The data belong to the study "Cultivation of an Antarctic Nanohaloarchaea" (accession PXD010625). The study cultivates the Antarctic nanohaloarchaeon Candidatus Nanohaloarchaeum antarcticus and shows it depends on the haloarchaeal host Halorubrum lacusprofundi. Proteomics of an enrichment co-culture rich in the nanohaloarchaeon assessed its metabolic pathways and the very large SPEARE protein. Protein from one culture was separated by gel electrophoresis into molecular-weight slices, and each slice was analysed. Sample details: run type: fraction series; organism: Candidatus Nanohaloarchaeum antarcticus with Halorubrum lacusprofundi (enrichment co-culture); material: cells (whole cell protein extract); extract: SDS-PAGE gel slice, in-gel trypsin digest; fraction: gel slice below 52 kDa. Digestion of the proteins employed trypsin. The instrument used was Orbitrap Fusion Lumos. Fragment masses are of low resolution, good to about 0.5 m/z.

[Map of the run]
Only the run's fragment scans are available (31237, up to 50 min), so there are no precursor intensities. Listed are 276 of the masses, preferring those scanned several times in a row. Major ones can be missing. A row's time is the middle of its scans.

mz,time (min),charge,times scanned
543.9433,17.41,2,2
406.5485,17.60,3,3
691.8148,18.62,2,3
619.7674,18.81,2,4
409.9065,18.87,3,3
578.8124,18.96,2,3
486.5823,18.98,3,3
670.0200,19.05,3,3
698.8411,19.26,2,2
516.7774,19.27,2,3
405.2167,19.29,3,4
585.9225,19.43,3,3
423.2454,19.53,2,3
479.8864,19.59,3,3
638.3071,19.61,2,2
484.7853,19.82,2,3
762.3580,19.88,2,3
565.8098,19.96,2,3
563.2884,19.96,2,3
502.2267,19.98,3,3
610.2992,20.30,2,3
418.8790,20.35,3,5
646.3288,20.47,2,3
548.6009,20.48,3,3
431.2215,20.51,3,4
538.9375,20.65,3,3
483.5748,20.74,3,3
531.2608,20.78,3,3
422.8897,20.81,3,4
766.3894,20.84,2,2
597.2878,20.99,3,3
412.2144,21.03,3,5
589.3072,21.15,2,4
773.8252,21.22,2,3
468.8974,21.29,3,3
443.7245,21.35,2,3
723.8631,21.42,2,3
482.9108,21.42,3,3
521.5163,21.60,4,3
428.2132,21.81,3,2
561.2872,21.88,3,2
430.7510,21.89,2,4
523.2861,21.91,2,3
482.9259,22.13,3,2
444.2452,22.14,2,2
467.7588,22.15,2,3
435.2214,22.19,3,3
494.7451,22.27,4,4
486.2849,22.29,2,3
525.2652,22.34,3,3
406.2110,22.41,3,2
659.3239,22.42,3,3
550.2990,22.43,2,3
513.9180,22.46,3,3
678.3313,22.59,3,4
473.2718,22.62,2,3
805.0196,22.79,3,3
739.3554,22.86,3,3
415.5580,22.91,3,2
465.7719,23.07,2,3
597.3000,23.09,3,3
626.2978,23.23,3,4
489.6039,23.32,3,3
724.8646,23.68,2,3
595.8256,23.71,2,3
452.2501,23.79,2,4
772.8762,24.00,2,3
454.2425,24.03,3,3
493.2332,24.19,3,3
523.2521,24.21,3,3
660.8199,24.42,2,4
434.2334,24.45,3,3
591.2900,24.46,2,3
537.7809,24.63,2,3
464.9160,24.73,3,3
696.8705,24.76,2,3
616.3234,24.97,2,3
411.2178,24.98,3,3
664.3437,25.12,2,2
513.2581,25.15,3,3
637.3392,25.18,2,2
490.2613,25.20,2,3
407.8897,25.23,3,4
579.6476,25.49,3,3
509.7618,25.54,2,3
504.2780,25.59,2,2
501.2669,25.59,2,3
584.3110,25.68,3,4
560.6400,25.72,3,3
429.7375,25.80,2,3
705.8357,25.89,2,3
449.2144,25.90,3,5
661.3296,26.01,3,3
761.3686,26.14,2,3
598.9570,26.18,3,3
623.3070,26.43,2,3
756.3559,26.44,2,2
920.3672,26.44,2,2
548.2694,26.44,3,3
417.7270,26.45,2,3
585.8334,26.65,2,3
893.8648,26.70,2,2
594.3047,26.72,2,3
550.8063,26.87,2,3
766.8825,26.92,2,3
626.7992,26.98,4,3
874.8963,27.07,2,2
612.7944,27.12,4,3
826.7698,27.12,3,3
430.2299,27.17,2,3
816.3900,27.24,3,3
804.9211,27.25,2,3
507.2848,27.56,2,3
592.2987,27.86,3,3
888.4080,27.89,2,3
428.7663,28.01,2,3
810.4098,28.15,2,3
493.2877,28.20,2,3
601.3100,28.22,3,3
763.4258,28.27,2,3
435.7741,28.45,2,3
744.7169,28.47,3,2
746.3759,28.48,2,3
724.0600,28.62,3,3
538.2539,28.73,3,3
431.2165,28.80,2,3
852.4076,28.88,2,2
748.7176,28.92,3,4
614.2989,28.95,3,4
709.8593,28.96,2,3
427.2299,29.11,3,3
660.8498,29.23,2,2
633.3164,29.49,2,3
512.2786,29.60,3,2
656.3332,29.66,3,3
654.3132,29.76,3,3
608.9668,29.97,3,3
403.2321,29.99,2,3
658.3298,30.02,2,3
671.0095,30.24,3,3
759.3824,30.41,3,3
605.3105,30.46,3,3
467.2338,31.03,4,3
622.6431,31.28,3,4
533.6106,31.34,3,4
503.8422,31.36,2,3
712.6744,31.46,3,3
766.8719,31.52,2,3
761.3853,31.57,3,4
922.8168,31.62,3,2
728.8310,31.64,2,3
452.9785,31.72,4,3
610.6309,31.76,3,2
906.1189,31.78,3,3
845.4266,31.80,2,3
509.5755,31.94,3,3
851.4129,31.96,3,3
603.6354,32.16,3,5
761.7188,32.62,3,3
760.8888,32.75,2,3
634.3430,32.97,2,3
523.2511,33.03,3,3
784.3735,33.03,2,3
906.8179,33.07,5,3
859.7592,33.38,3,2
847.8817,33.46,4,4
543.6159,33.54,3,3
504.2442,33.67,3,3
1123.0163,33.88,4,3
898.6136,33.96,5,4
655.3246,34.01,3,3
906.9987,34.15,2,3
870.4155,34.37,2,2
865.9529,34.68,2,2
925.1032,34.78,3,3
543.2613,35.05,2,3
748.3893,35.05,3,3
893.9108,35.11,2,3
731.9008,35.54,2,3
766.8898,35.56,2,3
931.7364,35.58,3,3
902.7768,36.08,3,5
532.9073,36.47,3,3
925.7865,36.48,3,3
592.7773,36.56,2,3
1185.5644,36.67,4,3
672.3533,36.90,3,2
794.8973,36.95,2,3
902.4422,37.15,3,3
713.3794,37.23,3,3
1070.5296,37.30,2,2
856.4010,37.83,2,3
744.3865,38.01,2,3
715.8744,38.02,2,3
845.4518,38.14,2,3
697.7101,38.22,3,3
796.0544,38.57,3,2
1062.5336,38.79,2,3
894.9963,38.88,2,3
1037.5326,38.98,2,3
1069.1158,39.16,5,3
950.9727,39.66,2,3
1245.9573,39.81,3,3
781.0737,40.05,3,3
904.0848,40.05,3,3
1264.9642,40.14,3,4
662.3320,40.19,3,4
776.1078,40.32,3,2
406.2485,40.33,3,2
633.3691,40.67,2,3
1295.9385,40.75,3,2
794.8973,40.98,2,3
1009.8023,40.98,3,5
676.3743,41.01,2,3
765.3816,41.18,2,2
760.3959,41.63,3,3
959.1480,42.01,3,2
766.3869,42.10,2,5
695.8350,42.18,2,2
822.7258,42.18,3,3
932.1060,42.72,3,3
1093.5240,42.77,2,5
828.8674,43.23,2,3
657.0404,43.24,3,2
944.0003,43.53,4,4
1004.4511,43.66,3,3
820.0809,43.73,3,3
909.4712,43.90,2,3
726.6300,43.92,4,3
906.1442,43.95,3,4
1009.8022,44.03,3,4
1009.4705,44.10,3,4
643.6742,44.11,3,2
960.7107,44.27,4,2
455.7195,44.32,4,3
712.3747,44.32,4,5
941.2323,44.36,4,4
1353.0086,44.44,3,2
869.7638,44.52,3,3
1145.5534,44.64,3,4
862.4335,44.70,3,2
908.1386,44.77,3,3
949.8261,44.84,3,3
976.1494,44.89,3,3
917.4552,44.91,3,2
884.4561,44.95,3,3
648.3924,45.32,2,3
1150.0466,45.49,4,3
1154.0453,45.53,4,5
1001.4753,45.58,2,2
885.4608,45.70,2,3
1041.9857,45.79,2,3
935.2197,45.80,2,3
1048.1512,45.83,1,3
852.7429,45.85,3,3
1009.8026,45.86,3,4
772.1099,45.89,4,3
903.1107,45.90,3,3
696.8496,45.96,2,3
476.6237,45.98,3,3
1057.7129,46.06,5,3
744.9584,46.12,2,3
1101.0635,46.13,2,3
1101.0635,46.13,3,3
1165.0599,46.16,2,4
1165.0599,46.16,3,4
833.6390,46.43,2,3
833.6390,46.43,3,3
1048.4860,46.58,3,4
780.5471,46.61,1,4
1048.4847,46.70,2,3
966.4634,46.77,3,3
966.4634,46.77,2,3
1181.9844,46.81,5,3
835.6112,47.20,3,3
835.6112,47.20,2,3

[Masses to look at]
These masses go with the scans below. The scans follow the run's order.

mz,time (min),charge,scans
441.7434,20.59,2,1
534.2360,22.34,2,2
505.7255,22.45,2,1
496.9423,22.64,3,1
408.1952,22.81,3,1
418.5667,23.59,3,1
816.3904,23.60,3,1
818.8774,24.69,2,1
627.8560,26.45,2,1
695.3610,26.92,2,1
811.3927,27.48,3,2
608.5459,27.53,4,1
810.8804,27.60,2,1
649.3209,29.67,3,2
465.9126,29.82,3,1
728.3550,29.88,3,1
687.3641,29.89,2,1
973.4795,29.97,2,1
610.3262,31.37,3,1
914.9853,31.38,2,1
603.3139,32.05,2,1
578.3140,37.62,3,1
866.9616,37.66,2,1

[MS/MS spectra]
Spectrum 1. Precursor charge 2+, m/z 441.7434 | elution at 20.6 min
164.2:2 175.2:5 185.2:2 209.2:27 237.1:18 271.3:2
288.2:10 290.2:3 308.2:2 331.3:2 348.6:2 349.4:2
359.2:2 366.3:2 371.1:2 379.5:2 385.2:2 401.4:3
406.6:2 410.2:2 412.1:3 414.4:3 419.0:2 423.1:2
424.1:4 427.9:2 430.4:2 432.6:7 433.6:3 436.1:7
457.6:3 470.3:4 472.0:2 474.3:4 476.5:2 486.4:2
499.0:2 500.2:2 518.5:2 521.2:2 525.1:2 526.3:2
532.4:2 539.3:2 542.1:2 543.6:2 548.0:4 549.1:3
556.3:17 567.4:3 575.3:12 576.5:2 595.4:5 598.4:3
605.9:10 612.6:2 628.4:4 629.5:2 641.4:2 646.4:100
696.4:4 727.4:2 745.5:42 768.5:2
Best match: HVATGELR
Estimated confidence: confident, 99%
Annotation: 175.2 (y1) | 209.2 (a2) | 237.1 (b2) | 288.2 (y2) | 290.2 (b3-H2O) | 308.2 (b3) | 474.3 (y4) | 575.3 (y5) | 576.5 (y5 iso1) | 595.4 (b6) | 628.4 (y6-H2O) | 646.4 (y6) | 727.4 (y7-H2O) | 745.5 (y7)

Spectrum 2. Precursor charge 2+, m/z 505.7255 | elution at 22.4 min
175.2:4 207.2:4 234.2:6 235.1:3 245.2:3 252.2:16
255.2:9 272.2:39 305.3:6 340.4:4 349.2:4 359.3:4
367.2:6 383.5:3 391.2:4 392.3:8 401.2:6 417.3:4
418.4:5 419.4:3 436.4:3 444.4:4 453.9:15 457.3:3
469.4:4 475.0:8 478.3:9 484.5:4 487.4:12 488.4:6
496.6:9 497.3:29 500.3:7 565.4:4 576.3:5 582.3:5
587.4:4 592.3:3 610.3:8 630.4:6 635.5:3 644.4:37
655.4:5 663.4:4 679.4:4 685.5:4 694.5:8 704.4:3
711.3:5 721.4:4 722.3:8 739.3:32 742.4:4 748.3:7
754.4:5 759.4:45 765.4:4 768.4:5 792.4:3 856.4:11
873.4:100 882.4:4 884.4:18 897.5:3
Best match: HNDGWEPR
Estimated confidence: confident, 99%
Annotation: 175.2 (y1) | 234.2 (b2-H2O) | 252.2 (b2) | 255.2 (y2-NH3) | 272.2 (y2) | 349.2 (b3-H2O) | 367.2 (b3) | 401.2 (y3) | 496.6 (prec-H2O 2+) | 582.3 (a5) | 587.4 (y4) | 592.3 (b5-H2O) | 610.3 (b5) | 644.4 (y5) | 711.3 (a6) | 721.4 (b6-H2O) | 722.3 (b6-NH3) | 739.3 (b6) | 742.4 (y6-NH3) | 759.4 (y6) | 856.4 (y7-NH3) | 873.4 (y7)

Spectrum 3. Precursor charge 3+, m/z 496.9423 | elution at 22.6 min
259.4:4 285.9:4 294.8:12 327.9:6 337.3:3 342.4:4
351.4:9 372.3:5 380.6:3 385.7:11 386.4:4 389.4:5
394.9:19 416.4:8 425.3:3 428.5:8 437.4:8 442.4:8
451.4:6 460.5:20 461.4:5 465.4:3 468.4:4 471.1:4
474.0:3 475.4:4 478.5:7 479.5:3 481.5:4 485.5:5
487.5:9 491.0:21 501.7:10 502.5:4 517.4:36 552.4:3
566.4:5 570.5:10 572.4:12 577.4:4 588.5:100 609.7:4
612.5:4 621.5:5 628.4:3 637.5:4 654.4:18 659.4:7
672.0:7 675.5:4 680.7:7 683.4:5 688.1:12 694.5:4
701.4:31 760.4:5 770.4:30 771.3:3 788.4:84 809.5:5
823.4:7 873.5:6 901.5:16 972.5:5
Best match: SQRAEESIATIRK
Estimated confidence: confident, 99%
Annotation: 294.8 (y5 2+) | 351.4 (b6 2+ or y6 2+) | 372.3 (b3) | 385.7 (b7-H2O 2+ or y7-H2O 2+) | 394.9 (b7 2+ or y7 2+) | 416.4 (y3) | 491.0 (prec-H2O 3+) | 517.4 (y4) | 570.5 (y5-H2O) | 572.4 (b5) | 588.5 (y5) | 637.5 (y11 2+) | 672.0 (b12 2+) | 701.4 (b6 or y12 2+) | 770.4 (b7-H2O) | 771.3 (b7-H2O iso1) | 788.4 (b7) | 901.5 (b8) | 972.5 (b9)

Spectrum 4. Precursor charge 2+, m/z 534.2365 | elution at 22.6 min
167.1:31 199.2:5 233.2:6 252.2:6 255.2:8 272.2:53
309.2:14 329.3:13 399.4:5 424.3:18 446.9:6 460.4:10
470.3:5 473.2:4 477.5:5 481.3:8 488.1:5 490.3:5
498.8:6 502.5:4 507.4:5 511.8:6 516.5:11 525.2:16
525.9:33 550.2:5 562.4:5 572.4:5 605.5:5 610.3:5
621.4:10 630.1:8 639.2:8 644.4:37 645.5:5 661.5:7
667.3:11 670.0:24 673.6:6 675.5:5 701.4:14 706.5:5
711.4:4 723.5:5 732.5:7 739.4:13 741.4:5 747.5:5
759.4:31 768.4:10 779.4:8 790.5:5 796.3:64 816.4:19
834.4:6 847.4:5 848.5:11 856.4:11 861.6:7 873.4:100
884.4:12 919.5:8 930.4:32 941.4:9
Relative to scan 2, this peptide measures about 57.02 Da heavier. Recurring here: scan 2's y2, y5, y6 and y7. Shifted by that mass: scan 2's b2 to 309.2, b3 to 424.3, b5 to 667.3, b6 to 796.3.
Best match: H(+57.02)NDGWEPR
Estimated confidence: tentative, 50%
Other contenders: (+57.02)-HNDGWEPR [doubtful, 20%]
Annotation for the first candidate: 167.1 (a1) | 255.2 (y2-NH3) | 272.2 (y2) | 309.2 (b2) | 424.3 (b3) | 481.3 (b4) | 525.2 (prec-H2O 2+) | 644.4 (y5) | 645.5 (y5 iso1) | 667.3 (b5) | 741.4 (y6-H2O) | 759.4 (y6) | 779.4 (b6-NH3) | 796.3 (b6) | 856.4 (y7-NH3) | 873.4 (y7)

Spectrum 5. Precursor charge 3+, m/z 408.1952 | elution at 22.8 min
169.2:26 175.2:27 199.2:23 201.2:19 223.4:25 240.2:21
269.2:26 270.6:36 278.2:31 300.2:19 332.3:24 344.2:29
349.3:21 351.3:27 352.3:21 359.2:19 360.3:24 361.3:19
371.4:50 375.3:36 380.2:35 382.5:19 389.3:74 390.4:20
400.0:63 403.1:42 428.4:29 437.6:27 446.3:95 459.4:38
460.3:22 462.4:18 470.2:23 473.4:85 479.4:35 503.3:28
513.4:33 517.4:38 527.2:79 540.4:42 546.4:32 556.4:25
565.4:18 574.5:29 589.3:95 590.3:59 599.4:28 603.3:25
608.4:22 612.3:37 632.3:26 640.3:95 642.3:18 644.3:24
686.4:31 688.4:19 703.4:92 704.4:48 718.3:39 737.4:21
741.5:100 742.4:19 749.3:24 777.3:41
Best match: HMEELHPAMK
Estimated confidence: fairly confident, 90%
Annotation: 175.2 (y3 2+) | 269.2 (b2) | 278.2 (y2) | 349.3 (y3) | 389.3 (b6 2+) | 437.6 (b7 2+) | 446.3 (y4) | 473.4 (b8 2+) | 527.2 (b4) | 640.3 (b5) | 777.3 (b6)

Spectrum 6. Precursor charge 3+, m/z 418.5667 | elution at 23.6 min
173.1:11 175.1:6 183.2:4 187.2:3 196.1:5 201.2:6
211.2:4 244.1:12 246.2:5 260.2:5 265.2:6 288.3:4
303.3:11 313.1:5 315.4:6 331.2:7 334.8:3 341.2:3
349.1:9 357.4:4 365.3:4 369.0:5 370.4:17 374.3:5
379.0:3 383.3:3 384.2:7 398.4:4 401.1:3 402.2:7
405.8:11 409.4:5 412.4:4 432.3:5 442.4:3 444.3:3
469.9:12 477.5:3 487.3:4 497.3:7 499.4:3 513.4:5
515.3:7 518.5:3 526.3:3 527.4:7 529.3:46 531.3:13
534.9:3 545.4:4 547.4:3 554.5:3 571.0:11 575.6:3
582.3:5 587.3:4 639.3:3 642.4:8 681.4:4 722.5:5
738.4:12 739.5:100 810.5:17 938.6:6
Best match: LSDGAAPLPEKR
Estimated confidence: confident, 99%
Annotation: 173.1 (a2) | 175.1 (y1) | 201.2 (b2) | 303.3 (y2) | 370.4 (y6 2+) | 405.8 (y7 2+) | 432.3 (y3) | 444.3 (b5) | 469.9 (y9 2+) | 497.3 (b6-H2O) | 515.3 (b6) | 527.4 (y10 2+) | 529.3 (y4) | 531.3 (b11-H2O 2+) | 571.0 (y11 2+) | 642.4 (y5) | 739.5 (y6) | 810.5 (y7) | 938.6 (y9)

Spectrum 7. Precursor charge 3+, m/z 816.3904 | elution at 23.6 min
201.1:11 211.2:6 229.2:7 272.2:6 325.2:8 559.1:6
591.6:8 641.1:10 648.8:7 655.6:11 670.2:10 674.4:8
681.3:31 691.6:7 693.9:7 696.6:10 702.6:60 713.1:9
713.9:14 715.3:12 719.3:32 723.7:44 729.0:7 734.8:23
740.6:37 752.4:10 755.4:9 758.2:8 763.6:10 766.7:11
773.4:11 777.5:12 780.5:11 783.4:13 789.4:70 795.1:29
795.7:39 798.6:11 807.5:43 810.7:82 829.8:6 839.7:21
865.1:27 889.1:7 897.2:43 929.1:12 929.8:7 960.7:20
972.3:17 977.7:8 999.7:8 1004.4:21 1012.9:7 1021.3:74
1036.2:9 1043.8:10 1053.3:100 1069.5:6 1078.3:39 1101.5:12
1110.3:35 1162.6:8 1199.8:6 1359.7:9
Best match: EVNPSKDVQQAM(+15.99)EQQTSAERR
Estimated confidence: fairly confident, 90%
Annotation: 201.1 (a2) | 211.2 (b2-H2O) | 229.2 (b2) | 325.2 (b3-H2O) | 641.1 (y16 3+) | 670.2 (y17 3+) | 702.6 (y18 3+) | 719.3 (y6) | 740.6 (y19 3+) | 752.4 (b7-H2O) | 773.4 (y20 3+) | 810.7 (prec-H2O 3+) | 839.7 (y14 2+) | 865.1 (b15 2+) | 897.2 (y15 2+) | 1004.4 (y17 2+) | 1053.3 (y18 2+) | 1110.3 (y19 2+)

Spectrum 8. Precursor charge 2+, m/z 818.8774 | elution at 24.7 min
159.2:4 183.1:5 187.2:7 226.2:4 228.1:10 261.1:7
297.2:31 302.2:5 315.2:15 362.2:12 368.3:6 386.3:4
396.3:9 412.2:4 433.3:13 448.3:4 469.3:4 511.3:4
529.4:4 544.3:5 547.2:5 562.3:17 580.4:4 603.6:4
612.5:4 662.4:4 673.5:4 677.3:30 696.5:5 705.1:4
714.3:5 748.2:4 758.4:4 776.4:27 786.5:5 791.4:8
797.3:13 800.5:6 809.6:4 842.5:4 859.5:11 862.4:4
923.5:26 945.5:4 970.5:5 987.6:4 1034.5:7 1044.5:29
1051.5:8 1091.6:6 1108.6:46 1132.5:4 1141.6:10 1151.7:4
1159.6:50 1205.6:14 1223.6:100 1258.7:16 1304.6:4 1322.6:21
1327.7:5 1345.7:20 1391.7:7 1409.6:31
Best match: GAVSVDGQM(+15.99)VDEATNK
Estimated confidence: confident, 99%
Annotation: 228.1 (b3) | 261.1 (y2) | 297.2 (b4-H2O) | 315.2 (b4) | 362.2 (y3) | 386.3 (a5) | 396.3 (b5-H2O) | 433.3 (y4) | 511.3 (b6-H2O) | 529.4 (b6) | 544.3 (y5-H2O) | 562.3 (y5) | 612.5 (y11 2+) | 677.3 (y6) | 714.3 (b8) | 758.4 (y7-H2O) | 776.4 (y7) | 923.5 (y8) | 1034.5 (y9-NH3) | 1051.5 (y9) | 1091.6 (y10-NH3) | 1108.6 (y10) | 1205.6 (y11-H2O) | 1223.6 (y11) | 1258.7 (b13-NH3) | 1304.6 (y12-H2O) | 1322.6 (y12) | 1391.7 (y13-H2O) | 1409.6 (y13)

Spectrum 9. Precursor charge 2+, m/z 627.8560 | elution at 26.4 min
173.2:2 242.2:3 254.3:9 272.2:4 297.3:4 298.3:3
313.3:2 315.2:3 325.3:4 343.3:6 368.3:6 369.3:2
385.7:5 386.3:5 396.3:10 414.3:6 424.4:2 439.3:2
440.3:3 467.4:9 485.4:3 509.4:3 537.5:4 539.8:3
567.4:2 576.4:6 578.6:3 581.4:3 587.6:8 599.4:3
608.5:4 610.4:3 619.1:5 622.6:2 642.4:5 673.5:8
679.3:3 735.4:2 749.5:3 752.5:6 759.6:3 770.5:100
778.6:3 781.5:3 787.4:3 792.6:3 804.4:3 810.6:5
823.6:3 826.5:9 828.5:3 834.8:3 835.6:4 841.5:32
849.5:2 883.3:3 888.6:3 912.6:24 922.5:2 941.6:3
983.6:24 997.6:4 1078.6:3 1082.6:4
Best match: ATVAAAPPTGALSK
Estimated confidence: confident, 99%
Annotation: 173.2 (b2) | 254.3 (b3-H2O) | 272.2 (b3) | 315.2 (a4) | 325.3 (b4-H2O) | 343.3 (b4) | 386.3 (a5) | 396.3 (b5-H2O) | 414.3 (b5) | 467.4 (b6-H2O) | 485.4 (b6) | 576.4 (y6) | 673.5 (y7) | 770.5 (y8) | 841.5 (y9) | 912.6 (y10) | 983.6 (y11) | 1082.6 (y12)

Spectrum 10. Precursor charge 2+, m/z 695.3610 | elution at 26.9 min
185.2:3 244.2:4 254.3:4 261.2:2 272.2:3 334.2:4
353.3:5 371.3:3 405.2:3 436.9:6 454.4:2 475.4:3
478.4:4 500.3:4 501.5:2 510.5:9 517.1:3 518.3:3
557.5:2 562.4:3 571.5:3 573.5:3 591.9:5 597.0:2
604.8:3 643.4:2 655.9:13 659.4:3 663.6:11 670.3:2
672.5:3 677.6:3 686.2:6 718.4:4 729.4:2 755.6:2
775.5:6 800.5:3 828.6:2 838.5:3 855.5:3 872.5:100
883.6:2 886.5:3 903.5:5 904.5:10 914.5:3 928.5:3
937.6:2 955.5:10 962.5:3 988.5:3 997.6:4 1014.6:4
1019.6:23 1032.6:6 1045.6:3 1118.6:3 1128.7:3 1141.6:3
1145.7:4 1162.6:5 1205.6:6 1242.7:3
Best match: ALSVM(+15.99)PGGVNSSVR
Estimated confidence: confident, 99%
Annotation: 185.2 (b2) | 244.2 (a3) | 254.3 (b3-H2O) | 272.2 (b3) | 353.3 (b4-H2O) | 371.3 (b4) | 436.9 (y9 2+) | 500.3 (b5-H2O) | 510.5 (y10 2+) | 518.3 (b5) | 562.4 (y5) | 643.4 (y6-H2O) | 672.5 (b7) | 718.4 (y7) | 729.4 (b8) | 775.5 (y8) | 800.5 (a9) | 828.6 (b9) | 855.5 (y9-NH3) | 872.5 (y9) | 914.5 (a10) | 1019.6 (y10) | 1118.6 (y11) | 1205.6 (y12)

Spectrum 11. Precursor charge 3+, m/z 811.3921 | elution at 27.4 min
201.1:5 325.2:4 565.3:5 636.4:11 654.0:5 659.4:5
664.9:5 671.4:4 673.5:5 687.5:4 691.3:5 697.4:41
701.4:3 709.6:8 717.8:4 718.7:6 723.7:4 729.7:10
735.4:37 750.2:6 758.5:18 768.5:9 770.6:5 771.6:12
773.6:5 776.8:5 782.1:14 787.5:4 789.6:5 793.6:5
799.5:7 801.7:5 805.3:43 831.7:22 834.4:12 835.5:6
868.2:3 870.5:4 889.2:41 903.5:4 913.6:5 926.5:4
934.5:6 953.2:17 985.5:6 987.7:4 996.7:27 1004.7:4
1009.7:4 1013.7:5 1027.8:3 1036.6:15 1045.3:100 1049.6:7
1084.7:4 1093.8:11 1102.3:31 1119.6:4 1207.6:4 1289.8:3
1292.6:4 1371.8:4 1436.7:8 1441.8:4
Best match: EVNPSKDVQQAMEQQTSAERR as its M+1 isotope
Estimated confidence: fairly confident, 85%
Annotation: 201.1 (a2) | 325.2 (b3-H2O) | 654.0 (y11 2+) | 697.4 (y18 3+) | 701.4 (y6-H2O) | 717.8 (y12 2+) | 735.4 (y19 3+) | 768.5 (y20 3+) | 782.1 (y13 2+) | 805.3 (prec-H2O 3+) | 831.7 (y14 2+) | 889.2 (y15 2+) | 953.2 (y16 2+) | 996.7 (y17 2+) | 1045.3 (y18 2+) | 1102.3 (y19 2+)

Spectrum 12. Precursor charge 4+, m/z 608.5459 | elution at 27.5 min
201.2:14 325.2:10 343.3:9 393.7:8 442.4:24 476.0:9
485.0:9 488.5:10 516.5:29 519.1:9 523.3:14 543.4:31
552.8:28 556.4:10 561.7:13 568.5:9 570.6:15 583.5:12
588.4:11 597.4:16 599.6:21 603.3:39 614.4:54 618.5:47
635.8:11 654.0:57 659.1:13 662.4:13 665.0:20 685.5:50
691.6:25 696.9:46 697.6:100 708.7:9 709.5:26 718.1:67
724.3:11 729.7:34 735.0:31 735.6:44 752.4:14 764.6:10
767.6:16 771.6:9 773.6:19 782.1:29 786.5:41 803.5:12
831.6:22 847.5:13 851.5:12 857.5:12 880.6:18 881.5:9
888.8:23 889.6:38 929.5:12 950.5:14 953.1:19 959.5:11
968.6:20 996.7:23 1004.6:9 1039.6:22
Compared with scan 7, this peptide measures about 15.99 Da lighter. Shifted by that mass, divided by the ion's charge: scan 7's y14 2+ to 831.6, y15 2+ to 888.8, y17 2+ to 996.7, y19 3+ to 735.0.
Best match: EVNPSKDVQQAMEQQTSAERR
Estimated confidence: confident, 99%
Annotation: 201.2 (a2) | 325.2 (b3-H2O) | 343.3 (b3) | 552.8 (y9 2+) | 618.5 (y10 2+ or y5) | 654.0 (y11 2+) | 718.1 (y12 2+) | 735.0 (y19 3+) | 752.4 (b7-H2O) | 782.1 (y13 2+) | 831.6 (y14 2+) | 847.5 (y7) | 851.5 (b8-H2O) | 888.8 (y15 2+) | 953.1 (y16 2+) | 996.7 (y17 2+)

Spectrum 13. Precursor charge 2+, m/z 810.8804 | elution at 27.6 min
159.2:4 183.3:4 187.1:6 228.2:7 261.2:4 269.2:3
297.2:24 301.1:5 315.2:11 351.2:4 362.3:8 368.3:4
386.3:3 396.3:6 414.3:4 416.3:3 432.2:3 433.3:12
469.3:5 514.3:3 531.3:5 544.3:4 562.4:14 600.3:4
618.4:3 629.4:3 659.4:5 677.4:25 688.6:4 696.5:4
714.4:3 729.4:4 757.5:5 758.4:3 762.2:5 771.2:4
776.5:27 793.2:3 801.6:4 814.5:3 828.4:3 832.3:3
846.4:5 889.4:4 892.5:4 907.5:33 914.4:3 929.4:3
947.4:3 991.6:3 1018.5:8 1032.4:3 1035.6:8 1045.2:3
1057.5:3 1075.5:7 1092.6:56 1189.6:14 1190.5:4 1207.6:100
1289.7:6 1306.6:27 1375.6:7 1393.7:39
Compared with scan 8, the neutral mass is about 15.99 Da lighter. Shared peaks include that scan's b4, b8, y2, y3, y4, y5, y6 and y7. Moved by the same mass: scan 8's y8 to 907.5, y9 to 1035.6, y10 to 1092.6, y11 to 1207.6, y12 to 1306.6.
Best match: GAVSVDGQMVDEATNK
Estimated confidence: confident, 99%
Annotation: 228.2 (b3) | 261.2 (y2) | 297.2 (b4-H2O) | 315.2 (b4) | 362.3 (y3) | 386.3 (a5) | 396.3 (b5-H2O) | 414.3 (b5) | 416.3 (y4-NH3) | 433.3 (y4) | 544.3 (y5-H2O) | 562.4 (y5) | 659.4 (y6-H2O) | 677.4 (y6) | 696.5 (b8-H2O) | 714.4 (b8) | 776.5 (y7) | 828.4 (b9-NH3) | 889.4 (y8-H2O) | 907.5 (y8) | 1018.5 (y9-NH3) | 1035.6 (y9) | 1075.5 (y10-NH3) | 1092.6 (y10) | 1189.6 (y11-H2O) | 1207.6 (y11) | 1306.6 (y12) | 1375.6 (y13-H2O) | 1393.7 (y13)

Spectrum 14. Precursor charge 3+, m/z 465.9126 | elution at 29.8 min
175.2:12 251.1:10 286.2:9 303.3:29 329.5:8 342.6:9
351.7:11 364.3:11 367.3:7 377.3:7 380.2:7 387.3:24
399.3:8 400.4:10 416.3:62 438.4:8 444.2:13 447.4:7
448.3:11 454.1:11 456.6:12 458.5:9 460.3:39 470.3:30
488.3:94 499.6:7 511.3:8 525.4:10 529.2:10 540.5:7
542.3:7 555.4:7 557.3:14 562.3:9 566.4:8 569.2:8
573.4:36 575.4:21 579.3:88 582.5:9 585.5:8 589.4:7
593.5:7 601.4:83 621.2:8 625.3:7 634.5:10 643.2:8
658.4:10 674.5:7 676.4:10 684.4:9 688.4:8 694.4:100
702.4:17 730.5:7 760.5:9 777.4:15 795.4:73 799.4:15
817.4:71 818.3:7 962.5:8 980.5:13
Best match: RTETLTDYLQR
Estimated confidence: confident, 99%
Annotation: 175.2 (y1) | 286.2 (y2-NH3) | 303.3 (y2) | 351.7 (b6 2+) | 387.3 (b3) | 399.3 (y3-NH3) | 400.4 (b7-H2O 2+) | 416.3 (y3) | 470.3 (b4-H2O) | 488.3 (b4) | 562.3 (y4-NH3) | 579.3 (y4) | 601.4 (b5) | 676.4 (y5-H2O) | 684.4 (b6-H2O) | 694.4 (y5) | 702.4 (b6) | 777.4 (y6-H2O) | 795.4 (y6) | 799.4 (b7-H2O) | 817.4 (b7) | 818.3 (b7 iso1) | 962.5 (b8-H2O) | 980.5 (b8)

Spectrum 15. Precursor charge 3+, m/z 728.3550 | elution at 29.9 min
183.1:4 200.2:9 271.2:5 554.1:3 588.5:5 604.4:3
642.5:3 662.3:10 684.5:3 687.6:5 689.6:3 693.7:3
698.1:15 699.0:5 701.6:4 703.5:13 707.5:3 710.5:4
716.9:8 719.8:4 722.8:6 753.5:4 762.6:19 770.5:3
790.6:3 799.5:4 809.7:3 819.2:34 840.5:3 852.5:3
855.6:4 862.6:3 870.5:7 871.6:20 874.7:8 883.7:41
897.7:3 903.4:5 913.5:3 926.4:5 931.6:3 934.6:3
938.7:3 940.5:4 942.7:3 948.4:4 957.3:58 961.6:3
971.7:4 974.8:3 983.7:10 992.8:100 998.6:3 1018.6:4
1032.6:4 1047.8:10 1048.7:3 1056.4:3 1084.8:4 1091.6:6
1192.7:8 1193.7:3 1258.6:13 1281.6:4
Best match: AQAFELEAFSRDDQGKGASR
Estimated confidence: confident, 99%
Annotation: 183.1 (b2-NH3) | 200.2 (b2) | 271.2 (b3) | 662.3 (y12 2+ or y18 3+) | 698.1 (y13 2+) | 703.5 (y7) | 762.6 (y14 2+) | 819.2 (y15 2+) | 883.7 (y16 2+) | 897.7 (b16 2+) | 957.3 (y17 2+) | 961.6 (b18 2+) | 983.7 (y18-H2O 2+) | 992.8 (y18 2+) | 1047.8 (y19-H2O 2+)

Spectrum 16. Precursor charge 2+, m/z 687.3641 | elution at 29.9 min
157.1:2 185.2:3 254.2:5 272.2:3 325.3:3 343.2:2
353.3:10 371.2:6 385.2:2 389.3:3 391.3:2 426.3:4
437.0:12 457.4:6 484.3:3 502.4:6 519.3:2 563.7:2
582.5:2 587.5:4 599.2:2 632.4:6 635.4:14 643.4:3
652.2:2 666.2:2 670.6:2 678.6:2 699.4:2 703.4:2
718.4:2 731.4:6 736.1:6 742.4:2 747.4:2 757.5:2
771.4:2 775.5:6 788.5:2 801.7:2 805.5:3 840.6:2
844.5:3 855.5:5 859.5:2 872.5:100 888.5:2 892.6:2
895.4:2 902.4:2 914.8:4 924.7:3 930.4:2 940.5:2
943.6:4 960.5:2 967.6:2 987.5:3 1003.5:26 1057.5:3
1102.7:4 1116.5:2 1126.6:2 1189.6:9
Against scan 10, this peptide measures about 15.99 Da lighter. Shared peaks include scan 10's b2, b3, b4, y7, y8, y9 and y9 2+. Shifted by that mass: that scan's y10 to 1003.5, y11 to 1102.7, y12 to 1189.6.
Best match: ALSVMPGGVNSSVR
Estimated confidence: confident, 99%
Annotation: 185.2 (b2) | 254.2 (b3-H2O) | 272.2 (b3) | 353.3 (b4-H2O) | 371.2 (b4) | 437.0 (y9 2+) | 484.3 (b5-H2O) | 643.4 (y6-H2O) | 718.4 (y7) | 775.5 (y8) | 855.5 (y9-NH3) | 872.5 (y9) | 1003.5 (y10) | 1102.7 (y11) | 1189.6 (y12)

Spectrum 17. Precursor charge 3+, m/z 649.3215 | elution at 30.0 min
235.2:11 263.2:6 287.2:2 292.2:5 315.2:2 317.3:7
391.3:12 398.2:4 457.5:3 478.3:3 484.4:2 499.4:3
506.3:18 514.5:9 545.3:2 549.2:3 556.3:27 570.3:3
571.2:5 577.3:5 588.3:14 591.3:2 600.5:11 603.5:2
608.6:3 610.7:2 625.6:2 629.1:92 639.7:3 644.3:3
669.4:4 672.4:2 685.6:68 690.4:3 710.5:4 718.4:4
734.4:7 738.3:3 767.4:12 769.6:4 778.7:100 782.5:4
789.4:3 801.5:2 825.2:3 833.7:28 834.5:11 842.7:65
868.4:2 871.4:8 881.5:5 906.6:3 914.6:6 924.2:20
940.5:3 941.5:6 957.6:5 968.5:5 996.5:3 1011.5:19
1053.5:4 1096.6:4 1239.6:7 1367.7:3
Best match: VYQWIGGDRPADVGDAAR
Estimated confidence: confident, 99%
Annotation: 235.2 (a2) | 263.2 (b2) | 317.3 (y3) | 391.3 (b3) | 514.5 (y10 2+) | 556.3 (y16-H2O 3+ or y16-NH3 3+) | 570.3 (y6-H2O) | 577.3 (b4) | 588.3 (y6) | 600.5 (y12 2+) | 629.1 (y13 2+) | 672.4 (b5-H2O) | 685.6 (y14 2+) | 690.4 (b5) | 778.7 (y15 2+) | 833.7 (y16-H2O 2+ or y16-NH3 2+) | 842.7 (y16 2+) | 871.4 (y9) | 924.2 (y17 2+) | 1239.6 (y13-NH3)

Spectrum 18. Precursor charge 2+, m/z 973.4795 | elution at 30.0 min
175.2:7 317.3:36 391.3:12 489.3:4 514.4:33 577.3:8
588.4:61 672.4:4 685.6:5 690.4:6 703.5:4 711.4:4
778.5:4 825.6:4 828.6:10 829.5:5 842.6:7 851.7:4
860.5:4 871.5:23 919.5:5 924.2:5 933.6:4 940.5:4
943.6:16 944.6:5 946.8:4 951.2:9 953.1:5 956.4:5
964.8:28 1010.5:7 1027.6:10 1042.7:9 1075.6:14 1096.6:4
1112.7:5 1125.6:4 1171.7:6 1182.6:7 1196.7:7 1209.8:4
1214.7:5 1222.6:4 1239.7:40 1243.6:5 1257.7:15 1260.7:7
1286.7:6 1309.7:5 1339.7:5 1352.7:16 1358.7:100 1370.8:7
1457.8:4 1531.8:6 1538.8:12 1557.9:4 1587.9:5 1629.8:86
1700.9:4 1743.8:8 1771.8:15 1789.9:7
Same neutral mass as scan 17, at another charge and at about the same time. Recurring here: that scan's b4, b5, y3, y6, y9, y10 2+, y15 2+ and y17 2+.
Best match: VYQWIGGDRPADVGDAAR
Estimated confidence: confident, 99%
Annotation: 175.2 (y1) | 317.3 (y3) | 391.3 (b3) | 489.3 (y5) | 514.4 (y10 2+) | 577.3 (b4) | 588.4 (y6) | 672.4 (b5-H2O) | 690.4 (b5) | 703.5 (y7) | 778.5 (y15 2+) | 871.5 (y9) | 919.5 (b8) | 924.2 (y17 2+) | 964.8 (prec-H2O 2+) | 1010.5 (y10-NH3) | 1027.6 (y10) | 1075.6 (b9) | 1125.6 (y11-NH3) | 1182.6 (y12-NH3) | 1239.7 (y13-NH3) | 1243.6 (b11) | 1352.7 (y14-NH3) | 1358.7 (b12) | 1457.8 (b13) | 1538.8 (y15-NH3) | 1629.8 (b15) | 1700.9 (b16) | 1743.8 (a17) | 1771.8 (b17)

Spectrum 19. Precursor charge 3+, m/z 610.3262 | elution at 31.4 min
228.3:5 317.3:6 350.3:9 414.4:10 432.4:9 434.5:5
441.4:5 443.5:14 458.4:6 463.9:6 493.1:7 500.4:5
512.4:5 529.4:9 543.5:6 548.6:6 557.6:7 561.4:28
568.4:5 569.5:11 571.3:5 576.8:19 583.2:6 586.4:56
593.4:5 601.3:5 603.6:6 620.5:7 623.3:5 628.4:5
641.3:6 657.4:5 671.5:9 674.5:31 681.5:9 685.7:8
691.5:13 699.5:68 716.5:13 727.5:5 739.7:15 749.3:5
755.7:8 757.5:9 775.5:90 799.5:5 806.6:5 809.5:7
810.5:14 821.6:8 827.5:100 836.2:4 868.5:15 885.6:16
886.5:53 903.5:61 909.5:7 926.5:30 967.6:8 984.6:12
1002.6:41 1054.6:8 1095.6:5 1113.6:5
Best match: KAEEAGLQVQTIEDAVK
Estimated confidence: confident, 99%
Annotation: 228.3 (y2-H2O) | 317.3 (y3) | 350.3 (b7 2+) | 414.4 (b8 2+) | 432.4 (y4) | 441.4 (b4-NH3) | 443.5 (y8-H2O 2+) | 458.4 (b4) | 463.9 (b9 2+) | 529.4 (b5) | 561.4 (y5) | 568.4 (b6-H2O) | 569.5 (b11-H2O 2+ or b6-NH3) | 586.4 (b6) | 657.4 (y6-NH3) | 671.5 (a7) | 674.5 (y6) | 681.5 (b7-H2O) | 699.5 (b7 or b13 2+) | 775.5 (y7) | 809.5 (b8-H2O) | 810.5 (b8-NH3) | 827.5 (b8) | 885.6 (y8-H2O) | 886.5 (y8-NH3) | 903.5 (y8) | 926.5 (b9) | 984.6 (y9-H2O) | 1002.6 (y9) | 1054.6 (b10)

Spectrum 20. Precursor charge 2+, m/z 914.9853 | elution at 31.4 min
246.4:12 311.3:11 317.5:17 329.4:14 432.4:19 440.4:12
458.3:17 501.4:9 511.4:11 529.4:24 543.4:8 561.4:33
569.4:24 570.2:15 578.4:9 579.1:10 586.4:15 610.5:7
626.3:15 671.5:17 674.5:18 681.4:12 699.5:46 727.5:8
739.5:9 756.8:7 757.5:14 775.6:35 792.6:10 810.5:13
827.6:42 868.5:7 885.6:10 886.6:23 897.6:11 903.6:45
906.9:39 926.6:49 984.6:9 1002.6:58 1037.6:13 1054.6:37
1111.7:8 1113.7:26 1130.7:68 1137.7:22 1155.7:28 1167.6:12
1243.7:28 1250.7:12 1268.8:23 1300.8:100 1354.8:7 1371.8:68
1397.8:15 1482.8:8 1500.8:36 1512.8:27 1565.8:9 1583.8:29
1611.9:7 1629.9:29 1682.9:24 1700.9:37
The same neutral mass as scan 19, in a different charge state and at about the same time. The peaks in common include scan 19's b10, y3, y4, y5, y6, y7, y8 and y9.
Best match: KAEEAGLQVQTIEDAVK
Estimated confidence: confident, 99%
Annotation: 246.4 (y2) | 311.3 (b3-H2O) | 317.5 (y3) | 329.4 (b3) | 432.4 (y4) | 440.4 (b4-H2O) | 458.3 (b4) | 501.4 (a5) | 511.4 (b5-H2O) | 529.4 (b5) | 543.4 (y5-H2O) | 561.4 (y5) | 569.4 (b6-NH3) | 578.4 (b11 2+) | 586.4 (b6) | 671.5 (a7) | 674.5 (y6) | 681.4 (b7-H2O) | 699.5 (b7) | 756.8 (b14 2+) | 775.6 (y7) | 792.6 (b15 2+) | 810.5 (b8-NH3) | 827.6 (b8) | 885.6 (y8-H2O) | 886.6 (y8-NH3) | 903.6 (y8) | 906.9 (prec-NH3 2+) | 926.6 (b9) | 984.6 (y9-H2O) | 1002.6 (y9) | 1037.6 (b10-NH3) | 1054.6 (b10) | 1113.7 (y10-NH3) | 1130.7 (y10) | 1137.7 (b11-H2O) | 1155.7 (b11) | 1243.7 (y11) | 1250.7 (b12-H2O) | 1268.8 (b12) | 1300.8 (y12) | 1354.8 (y13-NH3) | 1371.8 (y13) | 1397.8 (b13) | 1482.8 (y14-H2O) | 1500.8 (y14) | 1512.8 (b14) | 1565.8 (b15-H2O) | 1583.8 (b15) | 1611.9 (y15-H2O) | 1629.9 (y15) | 1682.9 (b16) | 1700.9 (y16)

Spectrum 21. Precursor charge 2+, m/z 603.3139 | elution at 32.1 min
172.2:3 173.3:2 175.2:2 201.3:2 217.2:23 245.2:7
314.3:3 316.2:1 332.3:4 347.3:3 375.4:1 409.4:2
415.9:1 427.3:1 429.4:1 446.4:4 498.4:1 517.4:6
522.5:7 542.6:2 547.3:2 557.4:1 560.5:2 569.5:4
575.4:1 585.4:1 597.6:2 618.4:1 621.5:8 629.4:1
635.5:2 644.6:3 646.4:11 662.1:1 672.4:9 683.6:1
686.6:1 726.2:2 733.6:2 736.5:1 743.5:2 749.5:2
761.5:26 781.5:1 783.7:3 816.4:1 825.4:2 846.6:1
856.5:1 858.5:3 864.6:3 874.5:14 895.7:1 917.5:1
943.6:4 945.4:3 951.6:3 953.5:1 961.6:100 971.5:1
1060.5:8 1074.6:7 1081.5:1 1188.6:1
Best match: MISLDEAVTAR
Estimated confidence: confident, 99%
Annotation: 175.2 (y1) | 217.2 (a2) | 245.2 (b2) | 314.3 (b3-H2O) | 332.3 (b3) | 347.3 (y3) | 446.4 (y4) | 517.4 (y5) | 646.4 (y6) | 672.4 (b6-NH3) | 761.5 (y7) | 874.5 (y8) | 961.6 (y9) | 1074.6 (y10)

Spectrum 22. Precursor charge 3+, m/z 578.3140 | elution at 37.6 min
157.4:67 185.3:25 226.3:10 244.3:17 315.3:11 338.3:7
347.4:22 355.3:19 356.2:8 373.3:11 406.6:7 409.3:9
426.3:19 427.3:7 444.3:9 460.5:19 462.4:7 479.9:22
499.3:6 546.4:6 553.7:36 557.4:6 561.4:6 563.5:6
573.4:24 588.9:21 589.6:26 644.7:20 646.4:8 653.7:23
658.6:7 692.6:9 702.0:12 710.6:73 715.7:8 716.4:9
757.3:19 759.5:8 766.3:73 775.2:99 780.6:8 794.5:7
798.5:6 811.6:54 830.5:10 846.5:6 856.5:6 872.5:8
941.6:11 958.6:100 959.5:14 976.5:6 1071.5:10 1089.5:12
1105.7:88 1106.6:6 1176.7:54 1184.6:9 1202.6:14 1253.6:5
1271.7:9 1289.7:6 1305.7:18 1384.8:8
Best match: AIENEAFFTHIISLK
Estimated confidence: confident, 99%
Annotation: 347.4 (y3) | 406.6 (y7 2+) | 460.5 (y4) | 479.9 (y8 2+) | 553.7 (y9 2+) | 557.4 (b5) | 573.4 (y5) | 588.9 (y10 2+) | 653.7 (y11 2+) | 710.6 (y12 2+ or y6) | 775.2 (y13 2+) | 811.6 (y7) | 941.6 (y8-NH3) | 958.6 (y8) | 959.5 (y8 iso1) | 1105.7 (y9) | 1106.6 (y9 iso1) | 1176.7 (y10) | 1305.7 (y11)

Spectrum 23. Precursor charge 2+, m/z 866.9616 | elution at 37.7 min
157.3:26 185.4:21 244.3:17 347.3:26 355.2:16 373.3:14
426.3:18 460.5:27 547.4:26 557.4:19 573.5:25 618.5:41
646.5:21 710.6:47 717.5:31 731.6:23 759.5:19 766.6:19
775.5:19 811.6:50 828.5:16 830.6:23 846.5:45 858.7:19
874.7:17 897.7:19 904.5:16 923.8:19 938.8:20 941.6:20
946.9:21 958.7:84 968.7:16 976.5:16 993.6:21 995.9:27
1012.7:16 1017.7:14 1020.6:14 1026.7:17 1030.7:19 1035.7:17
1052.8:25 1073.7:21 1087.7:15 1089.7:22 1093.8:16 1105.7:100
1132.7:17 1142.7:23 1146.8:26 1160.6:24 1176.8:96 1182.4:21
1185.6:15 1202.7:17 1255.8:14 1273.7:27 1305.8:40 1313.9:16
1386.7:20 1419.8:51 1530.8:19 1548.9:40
Same neutral mass as scan 22, at another charge and at about the same time. The peaks in common include that scan's y3, y4, y5, y7, y8, y9, y10 and y11.
Best match: AIENEAFFTHIISLK
Estimated confidence: fairly confident, 90%
Annotation: 157.3 (a2) | 347.3 (y3) | 460.5 (y4) | 557.4 (b5) | 573.5 (y5) | 710.6 (y6 or y12 2+) | 775.5 (b7) | 811.6 (y7) | 904.5 (b8-H2O) | 941.6 (y8-NH3) | 958.7 (y8) | 1087.7 (y9-H2O) | 1105.7 (y9) | 1142.7 (b10-H2O) | 1160.6 (b10) | 1176.8 (y10) | 1255.8 (b11-H2O) | 1273.7 (b11) | 1305.8 (y11) | 1386.7 (b12) | 1419.8 (y12) | 1530.8 (y13-H2O) | 1548.9 (y13)

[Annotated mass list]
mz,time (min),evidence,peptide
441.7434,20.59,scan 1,HVATGELR
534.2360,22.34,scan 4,H(+57.02)NDGWEPR (uncertain)
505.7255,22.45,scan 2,HNDGWEPR
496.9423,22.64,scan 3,SQRAEESIATIRK
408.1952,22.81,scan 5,HMEELHPAMK
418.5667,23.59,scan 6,LSDGAAPLPEKR
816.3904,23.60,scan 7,EVNPSKDVQQAM(+15.99)EQQTSAERR
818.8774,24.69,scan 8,GAVSVDGQM(+15.99)VDEATNK
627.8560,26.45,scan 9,ATVAAAPPTGALSK
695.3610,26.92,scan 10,ALSVM(+15.99)PGGVNSSVR
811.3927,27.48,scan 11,EVNPSKDVQQAMEQQTSAERR as its M+1 isotope
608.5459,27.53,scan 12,EVNPSKDVQQAMEQQTSAERR
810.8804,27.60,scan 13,GAVSVDGQMVDEATNK
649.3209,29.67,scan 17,VYQWIGGDRPADVGDAAR
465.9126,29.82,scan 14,RTETLTDYLQR
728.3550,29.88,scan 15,AQAFELEAFSRDDQGKGASR
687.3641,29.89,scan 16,ALSVMPGGVNSSVR
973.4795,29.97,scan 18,VYQWIGGDRPADVGDAAR
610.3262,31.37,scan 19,KAEEAGLQVQTIEDAVK
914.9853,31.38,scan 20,KAEEAGLQVQTIEDAVK
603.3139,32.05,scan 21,MISLDEAVTAR
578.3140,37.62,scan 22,AIENEAFFTHIISLK
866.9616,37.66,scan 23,AIENEAFFTHIISLK